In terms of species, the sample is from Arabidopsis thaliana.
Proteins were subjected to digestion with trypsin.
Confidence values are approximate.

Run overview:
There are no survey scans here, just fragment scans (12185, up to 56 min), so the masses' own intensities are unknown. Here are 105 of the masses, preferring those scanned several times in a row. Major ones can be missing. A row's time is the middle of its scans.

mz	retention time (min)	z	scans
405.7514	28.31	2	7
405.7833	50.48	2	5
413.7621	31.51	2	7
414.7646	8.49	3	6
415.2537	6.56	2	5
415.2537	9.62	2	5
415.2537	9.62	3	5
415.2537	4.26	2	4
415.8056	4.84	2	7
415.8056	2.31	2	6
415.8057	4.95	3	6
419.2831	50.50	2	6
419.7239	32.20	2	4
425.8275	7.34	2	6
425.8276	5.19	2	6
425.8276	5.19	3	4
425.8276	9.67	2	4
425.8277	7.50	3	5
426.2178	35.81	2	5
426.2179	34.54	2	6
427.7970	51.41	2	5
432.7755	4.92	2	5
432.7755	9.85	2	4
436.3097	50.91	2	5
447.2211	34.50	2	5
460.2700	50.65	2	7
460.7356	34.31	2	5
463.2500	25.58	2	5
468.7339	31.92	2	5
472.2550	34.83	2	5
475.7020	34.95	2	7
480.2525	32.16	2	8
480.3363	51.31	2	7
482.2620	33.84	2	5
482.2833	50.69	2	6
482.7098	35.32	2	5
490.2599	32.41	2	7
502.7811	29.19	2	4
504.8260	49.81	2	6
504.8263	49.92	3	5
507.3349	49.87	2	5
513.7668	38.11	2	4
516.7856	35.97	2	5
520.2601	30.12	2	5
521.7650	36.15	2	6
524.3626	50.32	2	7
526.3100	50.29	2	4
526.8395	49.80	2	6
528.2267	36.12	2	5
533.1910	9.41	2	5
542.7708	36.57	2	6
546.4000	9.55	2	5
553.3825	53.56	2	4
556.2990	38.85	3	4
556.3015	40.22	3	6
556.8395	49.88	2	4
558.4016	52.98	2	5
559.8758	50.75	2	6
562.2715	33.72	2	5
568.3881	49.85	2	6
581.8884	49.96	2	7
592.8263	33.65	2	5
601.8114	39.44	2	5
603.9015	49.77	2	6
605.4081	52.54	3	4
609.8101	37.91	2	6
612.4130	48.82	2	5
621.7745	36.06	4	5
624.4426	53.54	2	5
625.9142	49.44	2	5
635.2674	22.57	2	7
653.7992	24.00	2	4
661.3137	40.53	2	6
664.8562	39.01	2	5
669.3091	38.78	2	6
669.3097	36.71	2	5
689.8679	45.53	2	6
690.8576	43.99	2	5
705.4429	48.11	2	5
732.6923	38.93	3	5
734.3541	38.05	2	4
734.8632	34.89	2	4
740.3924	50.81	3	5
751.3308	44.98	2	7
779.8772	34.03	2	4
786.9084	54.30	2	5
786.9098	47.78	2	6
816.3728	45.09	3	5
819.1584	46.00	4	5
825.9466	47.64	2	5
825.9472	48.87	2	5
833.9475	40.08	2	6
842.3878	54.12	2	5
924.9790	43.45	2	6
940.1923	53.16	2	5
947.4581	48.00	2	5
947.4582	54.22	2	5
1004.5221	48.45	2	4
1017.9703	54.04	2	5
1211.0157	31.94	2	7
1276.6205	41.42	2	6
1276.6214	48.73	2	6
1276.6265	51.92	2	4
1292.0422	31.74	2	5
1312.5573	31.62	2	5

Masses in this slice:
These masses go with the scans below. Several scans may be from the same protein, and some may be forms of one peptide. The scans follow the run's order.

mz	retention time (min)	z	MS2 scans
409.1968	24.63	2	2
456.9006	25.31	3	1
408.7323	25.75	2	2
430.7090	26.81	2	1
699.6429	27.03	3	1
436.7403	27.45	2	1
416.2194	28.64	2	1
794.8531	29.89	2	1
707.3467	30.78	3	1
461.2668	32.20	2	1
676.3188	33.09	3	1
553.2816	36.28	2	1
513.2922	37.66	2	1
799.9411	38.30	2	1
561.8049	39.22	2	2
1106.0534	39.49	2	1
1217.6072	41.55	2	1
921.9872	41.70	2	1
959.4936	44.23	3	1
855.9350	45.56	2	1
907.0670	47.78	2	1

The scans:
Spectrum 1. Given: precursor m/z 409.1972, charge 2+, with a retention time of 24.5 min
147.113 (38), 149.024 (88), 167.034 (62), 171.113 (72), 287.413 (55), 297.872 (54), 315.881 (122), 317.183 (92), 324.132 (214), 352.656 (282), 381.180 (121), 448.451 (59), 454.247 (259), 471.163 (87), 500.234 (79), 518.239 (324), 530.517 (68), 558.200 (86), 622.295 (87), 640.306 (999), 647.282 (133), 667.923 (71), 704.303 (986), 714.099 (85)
Assigned peaks: 147.113 -> y1; 381.180 -> y3; 518.239 -> y4; 647.282 -> y5; 704.303 -> y6; 352.656 -> y6++; 171.113 -> b2; 317.183 -> y3-CH4SO; 500.234 -> y4-H2O; 640.306 -> y6-CH4SO; 324.132 -> int GEH; 471.163 -> int GEHM(+15.99)
Hits:
* IGEHM(+15.99)SK - 99%
Source protein: Heat shock 70 kDa protein 9, mitochondrial (HSP70-9, Q8GUM2)

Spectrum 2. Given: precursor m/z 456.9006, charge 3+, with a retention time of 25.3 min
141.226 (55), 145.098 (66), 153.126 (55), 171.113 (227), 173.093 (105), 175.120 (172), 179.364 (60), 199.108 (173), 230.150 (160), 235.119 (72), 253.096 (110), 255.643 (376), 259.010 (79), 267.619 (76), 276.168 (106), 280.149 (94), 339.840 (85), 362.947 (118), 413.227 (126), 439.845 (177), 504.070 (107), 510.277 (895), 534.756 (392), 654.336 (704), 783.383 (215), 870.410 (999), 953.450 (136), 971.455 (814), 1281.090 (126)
Assigned peaks: 175.120 -> y1; 276.168 -> y2; 413.227 -> y3; 510.277 -> y4; 255.643 -> y4++; 654.336 -> y6; 783.383 -> y7; 870.410 -> y8; 971.455 -> y9; 534.756 -> y10++; 173.093 -> b2; 953.450 -> y9-H2O; 145.098 -> a2; 171.113 -> int PT-CO; 199.108 -> int PT; 230.150 -> int TK; 235.119 -> int PH
Hits:
* ATKPTSEGSPHTR - 99%
Source protein: Protein RDM16 (RDM16, Q9C7E7)

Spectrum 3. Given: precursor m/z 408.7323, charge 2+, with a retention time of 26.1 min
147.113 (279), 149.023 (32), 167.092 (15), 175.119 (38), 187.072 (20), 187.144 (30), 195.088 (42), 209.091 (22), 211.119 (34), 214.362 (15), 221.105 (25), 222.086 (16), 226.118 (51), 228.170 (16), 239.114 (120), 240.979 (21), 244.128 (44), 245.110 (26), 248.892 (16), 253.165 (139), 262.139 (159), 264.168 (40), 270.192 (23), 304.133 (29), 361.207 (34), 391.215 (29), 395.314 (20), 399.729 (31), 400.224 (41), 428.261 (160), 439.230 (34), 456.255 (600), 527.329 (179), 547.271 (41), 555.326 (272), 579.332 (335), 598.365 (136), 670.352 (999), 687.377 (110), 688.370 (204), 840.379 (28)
Assigned peaks: 147.113 -> y1; 262.139 -> y2; 361.207 -> y3; 547.271 -> y5; 270.192 -> b2; 456.255 -> b4; 555.326 -> b5; 670.352 -> b6; 244.128 -> y2-H2O; 245.110 -> y2-NH3; 253.165 -> b2-NH3; 439.230 -> b4-NH3; 428.261 -> a4; 527.329 -> a5; 399.729 -> prec-H2O++; 187.072 -> int GE
Hits:
* LRGEVDK - 60%
* something unlisted - 40%
Source protein: DExH-box ATP-dependent RNA helicase DExH1 (At2g35920, F4ILR7), if the peptide is right

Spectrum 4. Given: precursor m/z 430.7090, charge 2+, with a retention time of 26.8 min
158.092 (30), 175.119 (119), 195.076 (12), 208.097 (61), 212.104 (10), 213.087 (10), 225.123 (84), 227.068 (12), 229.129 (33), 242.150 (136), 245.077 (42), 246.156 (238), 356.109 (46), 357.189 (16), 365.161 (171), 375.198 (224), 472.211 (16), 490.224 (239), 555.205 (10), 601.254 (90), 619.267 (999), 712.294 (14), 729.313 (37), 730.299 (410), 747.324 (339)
Assigned peaks: 175.119 -> y1; 246.156 -> y2; 375.198 -> y3; 490.224 -> y4; 619.267 -> y5; 747.324 -> y6; 242.150 -> b2; 158.092 -> y1-NH3; 229.129 -> y2-NH3; 357.189 -> y3-H2O; 472.211 -> y4-H2O; 601.254 -> y5-H2O; 729.313 -> y6-H2O; 730.299 -> y6-NH3; 365.161 -> y6-H2O++; 225.123 -> b2-NH3; 227.068 -> int ED-H2O; 245.077 -> int ED
Hits:
* LQEDEAR - 99%
Source protein: SNF1-related protein kinase catalytic subunit alpha KIN11 (KIN11, P92958) (or a close relative)

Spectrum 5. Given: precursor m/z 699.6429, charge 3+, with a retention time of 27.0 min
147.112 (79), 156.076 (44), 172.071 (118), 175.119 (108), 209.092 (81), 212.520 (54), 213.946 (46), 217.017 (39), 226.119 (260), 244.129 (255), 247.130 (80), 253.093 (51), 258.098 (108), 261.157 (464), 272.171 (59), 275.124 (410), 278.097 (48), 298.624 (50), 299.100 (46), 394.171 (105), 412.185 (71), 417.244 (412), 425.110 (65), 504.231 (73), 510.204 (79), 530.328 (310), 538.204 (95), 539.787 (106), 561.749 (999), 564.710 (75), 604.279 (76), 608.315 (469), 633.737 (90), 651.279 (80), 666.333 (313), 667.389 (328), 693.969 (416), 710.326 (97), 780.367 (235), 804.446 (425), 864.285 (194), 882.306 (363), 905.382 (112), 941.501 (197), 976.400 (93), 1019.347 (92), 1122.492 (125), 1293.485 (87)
Assigned peaks: 147.112 -> y1; 261.157 -> y2; 417.244 -> y4; 530.328 -> y5; 667.389 -> y6; 804.446 -> y7; 941.501 -> y8; 539.787 -> y9++; 608.315 -> y10++; 780.367 -> y13++; 604.279 -> y15+++; 172.071 -> b2; 538.204 -> b5; 882.306 -> b8; 1019.347 -> b9; 1293.485 -> b11; 244.129 -> y2-NH3; 864.285 -> b8-H2O; 510.204 -> a5; 693.969 -> prec-NH3+++; 247.130 -> int HH-CO; 253.093 -> int DH; 275.124 -> int HH; 412.185 -> int HHH
Hits:
* GNDNHNN(+0.98)DHHHHHLGVNK - 60%
* GNDNHN(+0.98)NDHHHHHLGVNK - 35%
These differ only in where the modification sits.
Source protein: VQ domain-containing protein (At5g46780, A0A178UU33)

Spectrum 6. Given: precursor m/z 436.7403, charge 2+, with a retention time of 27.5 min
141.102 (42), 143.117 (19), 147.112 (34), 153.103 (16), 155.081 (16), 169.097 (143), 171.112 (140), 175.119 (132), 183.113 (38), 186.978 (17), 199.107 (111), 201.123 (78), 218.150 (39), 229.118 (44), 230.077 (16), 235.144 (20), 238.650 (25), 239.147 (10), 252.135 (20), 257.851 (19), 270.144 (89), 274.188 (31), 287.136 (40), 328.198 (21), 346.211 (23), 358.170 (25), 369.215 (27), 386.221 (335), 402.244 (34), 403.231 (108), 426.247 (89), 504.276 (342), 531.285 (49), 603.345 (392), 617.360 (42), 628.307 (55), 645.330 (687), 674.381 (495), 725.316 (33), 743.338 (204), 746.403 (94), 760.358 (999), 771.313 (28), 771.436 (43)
Assigned peaks: 147.112 -> y1; 218.150 -> y2; 346.211 -> y3; 403.231 -> y4; 504.276 -> y5; 603.345 -> y6; 674.381 -> y7; 771.436 -> y8; 386.221 -> y8++; 199.107 -> b2; 270.144 -> b3; 369.215 -> b4; 201.123 -> y2-NH3; 328.198 -> y3-H2O; 252.135 -> b3-H2O; 171.112 -> a2; 141.102 -> int PA-CO; 169.097 -> int PA; 287.136 -> int TGQ; 358.170 -> int TGQA
Hits:
* TPAVTGQAK - 90%
Source protein: La-related protein 1A (LARP1A, Q940X9)

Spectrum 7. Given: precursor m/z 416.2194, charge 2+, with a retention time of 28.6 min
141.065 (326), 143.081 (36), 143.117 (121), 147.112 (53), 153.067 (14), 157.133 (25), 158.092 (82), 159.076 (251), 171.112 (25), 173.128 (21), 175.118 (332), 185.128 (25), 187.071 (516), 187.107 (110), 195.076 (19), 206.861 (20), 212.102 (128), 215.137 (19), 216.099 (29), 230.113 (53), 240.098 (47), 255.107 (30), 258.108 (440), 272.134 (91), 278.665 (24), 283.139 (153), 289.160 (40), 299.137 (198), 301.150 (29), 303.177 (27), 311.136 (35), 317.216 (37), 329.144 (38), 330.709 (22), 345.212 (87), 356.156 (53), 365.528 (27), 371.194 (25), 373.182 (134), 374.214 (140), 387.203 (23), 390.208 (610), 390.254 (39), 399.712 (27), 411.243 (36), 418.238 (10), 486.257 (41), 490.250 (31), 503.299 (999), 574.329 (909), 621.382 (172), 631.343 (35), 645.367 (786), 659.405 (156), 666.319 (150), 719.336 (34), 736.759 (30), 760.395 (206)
Assigned peaks: 175.118 -> y1; 289.160 -> y2; 390.208 -> y3; 574.329 -> y5; 645.367 -> y6; 760.395 -> y7; 187.071 -> b2; 258.108 -> b3; 329.144 -> b4; 158.092 -> y1-NH3; 272.134 -> y2-NH3; 373.182 -> y3-NH3; 278.665 -> y5-H2O++; 240.098 -> b3-H2O; 311.136 -> b4-H2O; 159.076 -> a2; 230.113 -> a3; 301.150 -> a4; 143.081 -> int AA; 157.133 -> int AL-CO; 185.128 -> int AL; 215.137 -> int LT; 216.099 -> int TN; 371.194 -> int DAAL
Hits:
* ADAALTNR - 99%
Source protein: Protein METHYLENE BLUE SENSITIVITY 2 (MBS2, Q9FFD8)

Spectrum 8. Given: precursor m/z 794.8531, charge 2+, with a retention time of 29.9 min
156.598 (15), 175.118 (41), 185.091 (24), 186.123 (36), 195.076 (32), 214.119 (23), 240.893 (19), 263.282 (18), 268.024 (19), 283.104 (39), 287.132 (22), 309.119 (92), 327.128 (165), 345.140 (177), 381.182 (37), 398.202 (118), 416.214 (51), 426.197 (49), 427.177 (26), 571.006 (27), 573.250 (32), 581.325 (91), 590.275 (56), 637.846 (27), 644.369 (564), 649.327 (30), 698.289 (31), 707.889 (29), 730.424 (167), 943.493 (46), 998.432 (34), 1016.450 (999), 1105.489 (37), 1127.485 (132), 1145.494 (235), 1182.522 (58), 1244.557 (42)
Assigned peaks: 590.275 -> y5; 1016.450 -> y9; 1145.494 -> y10; 1244.557 -> y11; 345.140 -> b3; 573.250 -> b5; 998.432 -> y9-H2O; 1127.485 -> y10-H2O; 327.128 -> b3-H2O; 426.197 -> b4-H2O; 427.177 -> b4-NH3; 186.123 -> int NV-CO; 214.119 -> int NV
Hits:
* ETNVEPEAEGEEQK - 90%
Source protein: Sister chromatid cohesion protein PDS5 homolog E (PDS5E, Q9S9P0)

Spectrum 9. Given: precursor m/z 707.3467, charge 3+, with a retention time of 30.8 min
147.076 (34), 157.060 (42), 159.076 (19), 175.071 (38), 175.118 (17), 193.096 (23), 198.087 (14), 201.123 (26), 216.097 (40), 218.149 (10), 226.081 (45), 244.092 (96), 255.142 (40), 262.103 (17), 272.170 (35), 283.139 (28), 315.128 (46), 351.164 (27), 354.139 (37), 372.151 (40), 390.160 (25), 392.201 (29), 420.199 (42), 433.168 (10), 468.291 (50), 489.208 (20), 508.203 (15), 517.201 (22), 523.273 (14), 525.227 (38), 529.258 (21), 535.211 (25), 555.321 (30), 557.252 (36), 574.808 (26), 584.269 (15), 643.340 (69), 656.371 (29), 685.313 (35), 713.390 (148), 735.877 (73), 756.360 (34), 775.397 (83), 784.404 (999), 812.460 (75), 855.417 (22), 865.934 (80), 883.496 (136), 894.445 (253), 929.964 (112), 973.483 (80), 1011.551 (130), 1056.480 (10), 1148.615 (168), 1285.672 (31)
Assigned peaks: -
Hits: none found

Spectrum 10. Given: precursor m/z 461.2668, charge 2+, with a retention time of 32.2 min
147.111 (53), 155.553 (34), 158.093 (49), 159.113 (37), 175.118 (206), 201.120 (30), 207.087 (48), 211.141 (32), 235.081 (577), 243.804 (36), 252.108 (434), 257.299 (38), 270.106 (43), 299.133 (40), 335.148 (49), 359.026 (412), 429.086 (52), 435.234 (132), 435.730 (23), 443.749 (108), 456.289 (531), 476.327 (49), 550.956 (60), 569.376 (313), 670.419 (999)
Assigned peaks: 175.118 -> y1; 456.289 -> y4; 569.376 -> y5; 670.419 -> y6; 252.108 -> b2; 158.093 -> y1-NH3; 235.081 -> b2-NH3; 335.148 -> b3-H2O; 211.141 -> int LP
Hits:
* NHTLPLAR - 98%
Source protein: Nuclear transcription factor Y subunit C-2 (NFYC2, Q8LCG7)

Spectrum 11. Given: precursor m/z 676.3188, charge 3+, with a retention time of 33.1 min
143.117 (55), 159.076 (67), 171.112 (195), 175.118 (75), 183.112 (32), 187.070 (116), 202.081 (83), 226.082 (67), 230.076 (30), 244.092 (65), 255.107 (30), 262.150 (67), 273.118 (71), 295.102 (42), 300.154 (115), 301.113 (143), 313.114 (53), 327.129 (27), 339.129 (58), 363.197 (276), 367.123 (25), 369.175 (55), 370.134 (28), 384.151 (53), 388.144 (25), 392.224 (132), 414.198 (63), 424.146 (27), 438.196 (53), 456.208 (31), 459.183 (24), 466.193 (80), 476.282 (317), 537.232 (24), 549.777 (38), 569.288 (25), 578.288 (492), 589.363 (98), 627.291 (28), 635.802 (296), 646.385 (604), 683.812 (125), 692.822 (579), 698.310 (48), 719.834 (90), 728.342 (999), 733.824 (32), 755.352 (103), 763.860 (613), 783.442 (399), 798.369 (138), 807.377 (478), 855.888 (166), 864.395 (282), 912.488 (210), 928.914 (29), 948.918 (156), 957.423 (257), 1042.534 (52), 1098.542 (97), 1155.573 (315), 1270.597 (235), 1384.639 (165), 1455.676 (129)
Assigned peaks: 175.118 -> y1; 262.150 -> y2; 363.197 -> y3; 476.282 -> y4; 589.363 -> y5; 646.385 -> y6; 783.442 -> y7; 392.224 -> y7++; 912.488 -> y8; 1098.542 -> y10; 549.777 -> y10++; 1155.573 -> y11; 578.288 -> y11++; 1270.597 -> y12; 635.802 -> y12++; 1384.639 -> y13; 692.822 -> y13++; 1455.676 -> y14; 728.342 -> y14++; 763.860 -> y15++; 807.377 -> y16++; 864.395 -> y17++; 928.914 -> y18++; 957.423 -> y19++; 171.112 -> b2; 300.154 -> b3; 414.198 -> b4; 569.288 -> y11-H2O++; 627.291 -> y12-NH3++; 683.812 -> y13-H2O++; 719.834 -> y14-NH3++; 755.352 -> y15-NH3++; 798.369 -> y16-H2O++; 855.888 -> y17-NH3++; 948.918 -> y19-NH3++; 143.117 -> a2; 159.076 -> int SA; 187.070 -> int GE; 202.081 -> int NS; 226.082 -> int EN-H2O; 230.076 -> int ND; 244.092 -> int EN; 255.107 -> int NSA-H2O; 273.118 -> int NSA; 301.113 -> int GEN; 388.144 -> int GENS
Hits:
* LGENSAANDGGEEHGIITSR - 99%
Source protein: La-related protein 1A (LARP1A, Q940X9)

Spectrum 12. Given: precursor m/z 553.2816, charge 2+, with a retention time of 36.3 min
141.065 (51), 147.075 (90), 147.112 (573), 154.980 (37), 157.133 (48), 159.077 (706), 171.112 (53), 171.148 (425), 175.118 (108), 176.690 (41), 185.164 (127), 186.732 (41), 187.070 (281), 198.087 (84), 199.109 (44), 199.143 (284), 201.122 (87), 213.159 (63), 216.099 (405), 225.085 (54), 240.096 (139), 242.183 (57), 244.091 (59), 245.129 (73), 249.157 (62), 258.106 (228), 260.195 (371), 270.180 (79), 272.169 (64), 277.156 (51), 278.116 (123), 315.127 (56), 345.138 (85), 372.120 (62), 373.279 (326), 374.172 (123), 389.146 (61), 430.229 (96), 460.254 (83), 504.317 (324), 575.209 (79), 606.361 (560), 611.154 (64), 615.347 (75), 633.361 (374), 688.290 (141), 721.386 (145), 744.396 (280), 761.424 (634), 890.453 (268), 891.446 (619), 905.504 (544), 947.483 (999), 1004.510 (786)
Assigned peaks: 147.112 -> y1; 260.195 -> y2; 373.279 -> y3; 504.317 -> y4; 633.361 -> y5; 761.424 -> y6; 890.453 -> y7; 947.483 -> y8; 1004.510 -> y9; 159.077 -> b2; 216.099 -> b3; 345.138 -> b4; 242.183 -> y2-H2O; 615.347 -> y5-H2O; 744.396 -> y6-NH3; 141.065 -> b2-H2O; 198.087 -> b3-H2O; 187.070 -> int GE; 240.096 -> int EQ-H2O; 244.091 -> int GGE; 245.129 -> int ML; 258.106 -> int EQ; 315.127 -> int GEQ; 374.172 -> int EML; 389.146 -> int QEM
Hits:
* TGGEQEMLIK - 99%
Source protein: DExH-box ATP-dependent RNA helicase DExH1 (At2g35920, F4ILR7)
Likely interfering peptide: VVALDPSFKK, 2+, precursor 552.33. Ions: 199.143 -> b2; 270.180 -> b3; 606.361 -> y5; 721.386 -> y6; 905.504 -> y8

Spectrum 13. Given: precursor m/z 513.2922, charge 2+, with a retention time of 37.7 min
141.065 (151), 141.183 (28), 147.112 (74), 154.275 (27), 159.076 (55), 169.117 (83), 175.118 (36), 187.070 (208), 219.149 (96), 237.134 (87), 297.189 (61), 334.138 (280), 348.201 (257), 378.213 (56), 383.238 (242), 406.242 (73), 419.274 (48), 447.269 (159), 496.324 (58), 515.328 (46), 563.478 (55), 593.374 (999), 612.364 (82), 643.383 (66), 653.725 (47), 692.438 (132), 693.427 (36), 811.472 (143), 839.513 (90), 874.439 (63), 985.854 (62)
Assigned peaks: 147.112 -> y1; 383.238 -> y3; 496.324 -> y4; 593.374 -> y5; 297.189 -> y5++; 692.438 -> y6; 839.513 -> y7; 187.070 -> b2; 334.138 -> b3; 159.076 -> a2; 237.134 -> int HV; 348.201 -> int PLH; 447.269 -> int VPLH
Hits:
* GEFVPLHVK - 99%
Source protein: Histone deacetylase HDT1 (HDT1, Q9FVE6)

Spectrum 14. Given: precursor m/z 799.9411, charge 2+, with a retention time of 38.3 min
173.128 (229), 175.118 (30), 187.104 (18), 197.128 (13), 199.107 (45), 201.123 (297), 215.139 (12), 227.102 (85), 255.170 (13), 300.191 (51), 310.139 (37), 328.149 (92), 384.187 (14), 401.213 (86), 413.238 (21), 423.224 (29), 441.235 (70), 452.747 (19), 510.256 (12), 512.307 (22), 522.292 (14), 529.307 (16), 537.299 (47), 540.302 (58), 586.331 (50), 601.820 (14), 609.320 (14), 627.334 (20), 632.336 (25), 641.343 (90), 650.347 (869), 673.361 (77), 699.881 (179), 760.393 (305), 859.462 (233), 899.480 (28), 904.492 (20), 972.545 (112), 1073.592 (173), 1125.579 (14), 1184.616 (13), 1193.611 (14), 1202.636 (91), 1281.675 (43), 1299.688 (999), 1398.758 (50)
Assigned peaks: 175.118 -> y1; 401.213 -> y3; 529.307 -> y4; 586.331 -> y5; 673.361 -> y6; 760.393 -> y7; 859.462 -> y8; 972.545 -> y9; 1073.592 -> y10; 537.299 -> y10++; 1202.636 -> y11; 601.820 -> y11++; 1299.688 -> y12; 650.347 -> y12++; 1398.758 -> y13; 699.881 -> y13++; 201.123 -> b2; 300.191 -> b3; 627.334 -> b6; 384.187 -> y3-NH3; 1184.616 -> y11-H2O; 1281.675 -> y12-H2O; 641.343 -> y12-H2O++; 609.320 -> b6-H2O; 173.128 -> a2; 197.128 -> int VP; 199.107 -> int PE-CO; 215.139 -> int TL; 227.102 -> int PE; 310.139 -> int PET-H2O; 328.149 -> int PET; 441.235 -> int PETL; 540.302 -> int PETLV
Hits:
* SIVPETLVSSGKPER - 99%
Source protein: DUF7725 domain-containing protein (At5g53620, A0A178UAS7)

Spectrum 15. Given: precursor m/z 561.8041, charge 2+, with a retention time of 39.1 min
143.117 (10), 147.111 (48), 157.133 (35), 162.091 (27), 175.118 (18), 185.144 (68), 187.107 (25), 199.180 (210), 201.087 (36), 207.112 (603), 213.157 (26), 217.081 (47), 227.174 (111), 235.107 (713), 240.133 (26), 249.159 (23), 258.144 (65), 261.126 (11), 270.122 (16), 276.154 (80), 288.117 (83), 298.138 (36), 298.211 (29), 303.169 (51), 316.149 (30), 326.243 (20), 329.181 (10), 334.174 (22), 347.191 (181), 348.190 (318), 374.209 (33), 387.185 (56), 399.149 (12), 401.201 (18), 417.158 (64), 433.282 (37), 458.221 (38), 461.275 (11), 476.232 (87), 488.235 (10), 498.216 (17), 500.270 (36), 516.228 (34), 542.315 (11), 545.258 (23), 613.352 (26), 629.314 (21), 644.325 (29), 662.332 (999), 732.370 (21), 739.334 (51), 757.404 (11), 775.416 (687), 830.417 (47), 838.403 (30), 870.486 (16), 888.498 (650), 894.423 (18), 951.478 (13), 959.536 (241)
Assigned peaks: -
Hits: no peptide assigned

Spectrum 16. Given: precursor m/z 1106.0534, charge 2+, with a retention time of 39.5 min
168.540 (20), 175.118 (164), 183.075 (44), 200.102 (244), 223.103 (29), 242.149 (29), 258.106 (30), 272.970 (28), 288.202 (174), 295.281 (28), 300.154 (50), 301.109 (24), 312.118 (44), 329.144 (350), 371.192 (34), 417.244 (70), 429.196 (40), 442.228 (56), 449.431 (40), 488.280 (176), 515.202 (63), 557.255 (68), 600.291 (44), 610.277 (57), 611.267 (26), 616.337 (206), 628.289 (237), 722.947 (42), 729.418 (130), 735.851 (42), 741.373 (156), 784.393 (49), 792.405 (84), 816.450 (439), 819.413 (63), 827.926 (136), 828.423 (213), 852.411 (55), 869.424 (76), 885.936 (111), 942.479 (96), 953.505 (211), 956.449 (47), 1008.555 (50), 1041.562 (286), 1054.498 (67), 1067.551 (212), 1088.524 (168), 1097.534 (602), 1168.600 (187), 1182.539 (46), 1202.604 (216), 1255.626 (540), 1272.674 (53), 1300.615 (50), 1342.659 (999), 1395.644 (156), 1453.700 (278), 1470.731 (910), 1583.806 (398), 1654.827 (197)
Assigned peaks: 175.118 -> y1; 288.202 -> y2; 417.244 -> y3; 488.280 -> y4; 616.337 -> y5; 729.418 -> y6; 816.450 -> y7; 953.505 -> y8; 1067.551 -> y9; 1168.600 -> y10; 1255.626 -> y11; 1342.659 -> y12; 1470.731 -> y13; 1583.806 -> y14; 792.405 -> y14++; 1654.827 -> y15; 827.926 -> y15++; 200.102 -> b2; 329.144 -> b3; 442.228 -> b4; 557.255 -> b5; 628.289 -> b6; 741.373 -> b7; 869.424 -> b8; 956.449 -> b9; 1395.644 -> b13; 1453.700 -> y13-NH3; 819.413 -> y15-NH3++; 183.075 -> b2-NH3; 312.118 -> b3-NH3; 610.277 -> b6-H2O; 611.267 -> b6-NH3; 852.411 -> b8-NH3; 600.291 -> a6; 1097.534 -> prec-NH3++; 242.149 -> int LQ; 258.106 -> int QE; 300.154 -> int IDA; 371.192 -> int QEI; 429.196 -> int EIDA; 828.423 -> y15++ 13C
Hits:
* AQEIDALQSSTNHSLQAELR - 99%
Source protein: DUF7725 domain-containing protein (At5g53620, A0A178UAS7)

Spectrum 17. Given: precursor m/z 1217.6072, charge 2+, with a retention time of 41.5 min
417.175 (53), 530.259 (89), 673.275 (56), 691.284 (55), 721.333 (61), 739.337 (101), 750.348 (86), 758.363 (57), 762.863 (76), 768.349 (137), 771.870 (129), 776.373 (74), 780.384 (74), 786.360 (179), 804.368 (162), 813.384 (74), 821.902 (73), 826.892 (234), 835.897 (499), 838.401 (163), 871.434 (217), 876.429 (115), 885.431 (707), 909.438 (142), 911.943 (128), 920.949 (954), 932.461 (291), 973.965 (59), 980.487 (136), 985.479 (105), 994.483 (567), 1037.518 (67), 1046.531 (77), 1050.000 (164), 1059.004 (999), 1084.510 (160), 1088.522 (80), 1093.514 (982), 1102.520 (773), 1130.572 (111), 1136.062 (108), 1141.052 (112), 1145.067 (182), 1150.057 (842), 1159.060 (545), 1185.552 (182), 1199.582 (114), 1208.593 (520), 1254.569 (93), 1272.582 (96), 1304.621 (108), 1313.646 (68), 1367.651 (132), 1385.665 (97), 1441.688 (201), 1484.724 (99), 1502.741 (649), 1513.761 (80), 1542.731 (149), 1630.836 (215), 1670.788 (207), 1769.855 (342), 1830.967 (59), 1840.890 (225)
Assigned peaks: 1502.741 -> y14; 1630.836 -> y15; 1046.531 -> y20++; 691.284 -> b8; 804.368 -> b9; 932.461 -> b10; 1130.572 -> b12; 1304.621 -> b14; 1441.688 -> b15; 1542.731 -> b16; 771.870 -> b16++; 1670.788 -> b17; 835.897 -> b17++; 1769.855 -> b18; 885.431 -> b18++; 1840.890 -> b19; 920.949 -> b19++; 994.483 -> b20++; 1059.004 -> b21++; 1102.520 -> b22++; 1159.060 -> b23++; 1484.724 -> y14-H2O; 1037.518 -> y20-H2O++; 673.275 -> b8-H2O; 786.360 -> b9-H2O; 1199.582 -> b13-H2O; 762.863 -> b16-H2O++; 826.892 -> b17-H2O++; 876.429 -> b18-H2O++; 911.943 -> b19-H2O++; 985.479 -> b20-H2O++; 1050.000 -> b21-H2O++; 1093.514 -> b22-H2O++; 1150.057 -> b23-H2O++; 776.373 -> a9; 1208.593 -> prec-H2O++
Hits:
* GLGDSSSSLKPTSSHTQVAFESIV - 99%
Source protein: alpha,alpha-trehalose-phosphate synthase (UDP-forming) (AN1_LOCUS6063, A0A654EMT0)

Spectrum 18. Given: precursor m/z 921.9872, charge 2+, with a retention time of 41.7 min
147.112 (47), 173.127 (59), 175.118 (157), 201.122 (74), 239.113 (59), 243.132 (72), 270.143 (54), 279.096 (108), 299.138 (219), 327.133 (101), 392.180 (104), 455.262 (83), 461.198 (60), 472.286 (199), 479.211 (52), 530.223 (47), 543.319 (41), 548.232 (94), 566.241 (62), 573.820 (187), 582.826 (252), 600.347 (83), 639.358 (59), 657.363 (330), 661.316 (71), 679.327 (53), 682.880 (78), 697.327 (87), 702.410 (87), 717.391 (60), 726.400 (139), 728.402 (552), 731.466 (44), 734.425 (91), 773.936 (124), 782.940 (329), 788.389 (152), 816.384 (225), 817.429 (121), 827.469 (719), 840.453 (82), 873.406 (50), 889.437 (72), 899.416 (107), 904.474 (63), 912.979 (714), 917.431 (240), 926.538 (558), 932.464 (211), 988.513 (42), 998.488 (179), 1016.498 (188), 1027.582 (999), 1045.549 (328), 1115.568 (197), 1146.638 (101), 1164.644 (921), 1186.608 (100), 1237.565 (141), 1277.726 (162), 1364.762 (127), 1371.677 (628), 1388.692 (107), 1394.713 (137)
Assigned peaks: 175.118 -> y1; 472.286 -> y4; 543.319 -> y5; 600.347 -> y6; 657.363 -> y7; 728.402 -> y8; 827.469 -> y9; 926.538 -> y10; 1027.582 -> y11; 1164.644 -> y12; 582.826 -> y12++; 1277.726 -> y13; 1364.762 -> y14; 682.880 -> y14++; 726.400 -> y15++; 782.940 -> y16++; 840.453 -> y17++; 279.096 -> b2; 392.180 -> b3; 479.211 -> b4; 566.241 -> b5; 679.327 -> b6; 816.384 -> b7; 917.431 -> b8; 1016.498 -> b9; 1115.568 -> b10; 1186.608 -> b11; 1371.677 -> b14; 455.262 -> y4-NH3; 1146.638 -> y12-H2O; 573.820 -> y12-H2O++; 717.391 -> y15-H2O++; 773.936 -> y16-H2O++; 461.198 -> b4-H2O; 548.232 -> b5-H2O; 661.316 -> b6-H2O; 899.416 -> b8-H2O; 998.488 -> b9-H2O; 788.389 -> a7; 889.437 -> a8; 912.979 -> prec-H2O++; 173.127 -> int LS-CO; 201.122 -> int LS; 239.113 -> int HT
Hits:
* YDLSSLHTVVAGGAPLSR - 99%
Source protein: 4-coumarate--CoA ligase-like 2 (4CLL2, Q84P25)

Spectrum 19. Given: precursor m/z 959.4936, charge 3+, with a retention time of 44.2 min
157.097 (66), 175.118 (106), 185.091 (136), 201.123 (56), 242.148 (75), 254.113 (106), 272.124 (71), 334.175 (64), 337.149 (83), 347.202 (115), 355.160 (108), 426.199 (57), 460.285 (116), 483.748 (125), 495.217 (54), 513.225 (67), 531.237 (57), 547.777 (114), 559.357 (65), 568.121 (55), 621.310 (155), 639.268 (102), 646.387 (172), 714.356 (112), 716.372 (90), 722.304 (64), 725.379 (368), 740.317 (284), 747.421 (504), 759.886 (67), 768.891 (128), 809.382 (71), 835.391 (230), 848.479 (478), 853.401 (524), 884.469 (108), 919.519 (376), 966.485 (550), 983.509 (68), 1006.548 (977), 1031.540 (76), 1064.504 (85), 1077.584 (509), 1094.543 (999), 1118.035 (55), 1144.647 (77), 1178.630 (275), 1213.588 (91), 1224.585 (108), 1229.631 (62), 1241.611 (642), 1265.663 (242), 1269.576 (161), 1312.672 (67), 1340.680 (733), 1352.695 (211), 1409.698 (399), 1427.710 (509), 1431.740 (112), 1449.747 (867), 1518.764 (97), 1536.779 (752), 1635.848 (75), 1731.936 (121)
Assigned peaks: 175.118 -> y1; 347.202 -> y3; 460.285 -> y4; 559.357 -> y5; 646.387 -> y6; 848.479 -> y8; 919.519 -> y9; 1006.548 -> y10; 1077.584 -> y11; 1178.630 -> y12; 1265.663 -> y13; 1352.695 -> y14; 1449.747 -> y15; 725.379 -> y15++; 1536.779 -> y16; 768.891 -> y16++; 1635.848 -> y17; 185.091 -> b2; 639.268 -> b6; 740.317 -> b7; 853.401 -> b8; 966.485 -> b9; 483.748 -> b9++; 1094.543 -> b10; 547.777 -> b10++; 1241.611 -> b11; 621.310 -> b11++; 1340.680 -> b12; 1427.710 -> b13; 714.356 -> b13++; 1431.740 -> y15-H2O; 716.372 -> y15-H2O++; 1518.764 -> y16-H2O; 759.886 -> y16-H2O++; 355.160 -> b4-H2O; 722.304 -> b7-H2O; 835.391 -> b8-H2O; 1224.585 -> b11-NH3; 1409.698 -> b13-H2O; 157.097 -> a2; 242.148 -> int LQ; 254.113 -> int SPS-H2O; 272.124 -> int SPS; 334.175 -> int FVS; 531.237 -> int PSSTAS
Hits:
* (+42.01)-AATSEHTILQFVSPSSTASATTSVLTAR - 98%
Source protein: Eukaryotic translation initiation factor 3 subunit F (TIF3F1, O04202)

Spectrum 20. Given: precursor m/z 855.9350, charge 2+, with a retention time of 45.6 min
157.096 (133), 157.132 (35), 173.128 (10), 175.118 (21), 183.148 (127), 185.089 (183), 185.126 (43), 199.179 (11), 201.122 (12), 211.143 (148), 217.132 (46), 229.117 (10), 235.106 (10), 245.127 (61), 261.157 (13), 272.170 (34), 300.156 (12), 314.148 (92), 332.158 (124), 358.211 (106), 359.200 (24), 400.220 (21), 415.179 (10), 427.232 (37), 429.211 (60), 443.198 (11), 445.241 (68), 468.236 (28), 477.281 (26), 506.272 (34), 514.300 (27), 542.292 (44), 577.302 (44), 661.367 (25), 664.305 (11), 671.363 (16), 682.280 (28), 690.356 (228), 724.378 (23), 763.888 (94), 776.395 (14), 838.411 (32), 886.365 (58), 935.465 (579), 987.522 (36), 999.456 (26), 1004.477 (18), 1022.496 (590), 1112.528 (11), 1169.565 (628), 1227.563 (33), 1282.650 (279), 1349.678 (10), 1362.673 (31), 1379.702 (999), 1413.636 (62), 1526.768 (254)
Assigned peaks: 175.118 -> y1; 272.170 -> y2; 359.200 -> y3; 506.272 -> y4; 577.302 -> y5; 724.378 -> y6; 838.411 -> y7; 935.465 -> y8; 468.236 -> y8++; 1022.496 -> y9; 1169.565 -> y10; 1282.650 -> y11; 1379.702 -> y12; 690.356 -> y12++; 1526.768 -> y13; 763.888 -> y13++; 185.089 -> b2; 332.158 -> b3; 429.211 -> b4; 542.292 -> b5; 776.395 -> b7; 1004.477 -> y9-H2O; 1362.673 -> y12-NH3; 314.148 -> b3-H2O; 157.096 -> a2; 514.300 -> a5; 183.148 -> int PL-CO; 211.143 -> int PL; 217.132 -> int PF-CO; 235.106 -> int FS; 245.127 -> int PF; 261.157 -> int LF; 358.211 -> int FPL; 445.241 -> int PLFS; 664.305 -> int PNFAFS
Hits:
* SPFPLFSPNFAFSPR - 99%
Source protein: VQ domain-containing protein (At5g46780, A0A178UU33)

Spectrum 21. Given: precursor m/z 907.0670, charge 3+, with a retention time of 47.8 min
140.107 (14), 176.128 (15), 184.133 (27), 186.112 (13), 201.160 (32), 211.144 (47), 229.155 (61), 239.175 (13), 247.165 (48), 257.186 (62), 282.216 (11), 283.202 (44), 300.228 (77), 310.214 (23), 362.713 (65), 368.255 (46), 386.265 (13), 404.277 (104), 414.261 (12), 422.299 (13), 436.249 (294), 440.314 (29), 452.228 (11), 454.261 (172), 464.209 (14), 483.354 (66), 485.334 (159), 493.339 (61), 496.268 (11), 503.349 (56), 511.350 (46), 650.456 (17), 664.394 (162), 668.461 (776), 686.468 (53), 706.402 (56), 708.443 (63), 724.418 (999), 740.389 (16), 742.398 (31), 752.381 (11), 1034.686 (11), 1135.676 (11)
Assigned peaks: -
Hits: none found

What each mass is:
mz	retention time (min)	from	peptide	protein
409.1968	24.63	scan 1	IGEHM(+15.99)SK	HSP70-9
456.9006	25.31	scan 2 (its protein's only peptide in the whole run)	ATKPTSEGSPHTR	RDM16 (rests on one peptide)
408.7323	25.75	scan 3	LRGEVDK (uncertain)	At2g35920, if the peptide is right
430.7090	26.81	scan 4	LQEDEAR	KIN11 (or a close relative)
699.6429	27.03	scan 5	GNDNHNN(+0.98)DHHHHHLGVNK (site uncertain)	VQ domain-containing protein (A0A178UU33)
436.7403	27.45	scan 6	TPAVTGQAK	LARP1A
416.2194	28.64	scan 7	ADAALTNR	MBS2
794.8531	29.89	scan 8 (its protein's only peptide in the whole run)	ETNVEPEAEGEEQK	PDS5E (rests on one peptide)
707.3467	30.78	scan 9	unknown	-
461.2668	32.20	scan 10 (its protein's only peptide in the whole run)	NHTLPLAR	NFYC2 (rests on one peptide)
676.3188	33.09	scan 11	LGENSAANDGGEEHGIITSR	LARP1A
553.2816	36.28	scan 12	TGGEQEMLIK	At2g35920
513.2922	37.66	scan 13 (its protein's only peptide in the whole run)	GEFVPLHVK	HDT1 (rests on one peptide)
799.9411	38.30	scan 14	SIVPETLVSSGKPER	DUF7725 domain-containing protein (A0A178UAS7)
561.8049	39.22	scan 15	unknown	-
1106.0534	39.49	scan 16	AQEIDALQSSTNHSLQAELR	DUF7725 domain-containing protein (A0A178UAS7)
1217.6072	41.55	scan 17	GLGDSSSSLKPTSSHTQVAFESIV	alpha,alpha-trehalose-phosphate synthase (UDP-forming) (A0A654EMT0)
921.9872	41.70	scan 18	YDLSSLHTVVAGGAPLSR	4CLL2
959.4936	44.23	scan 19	(+42.01)-AATSEHTILQFVSPSSTASATTSVLTAR	TIF3F1
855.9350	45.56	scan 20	SPFPLFSPNFAFSPR	VQ domain-containing protein (A0A178UU33)
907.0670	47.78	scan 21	unknown	-

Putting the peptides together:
- Scans 5 and 20: 2 peptides of VQ domain-containing protein (At5g46780, A0A178UU33). These scans cover residues 8-25 and 195-209 of its 237 residues.
- Scans 6 and 11: 2 peptides of La-related protein 1A (LARP1A, Q940X9). These scans cover residues 83-91 and 556-575 of its 826 residues.
- Scans 14 and 16: 2 peptides of DUF7725 domain-containing protein (At5g53620, A0A178UAS7). These scans cover residues 240-259 and 529-543 of its 682 residues.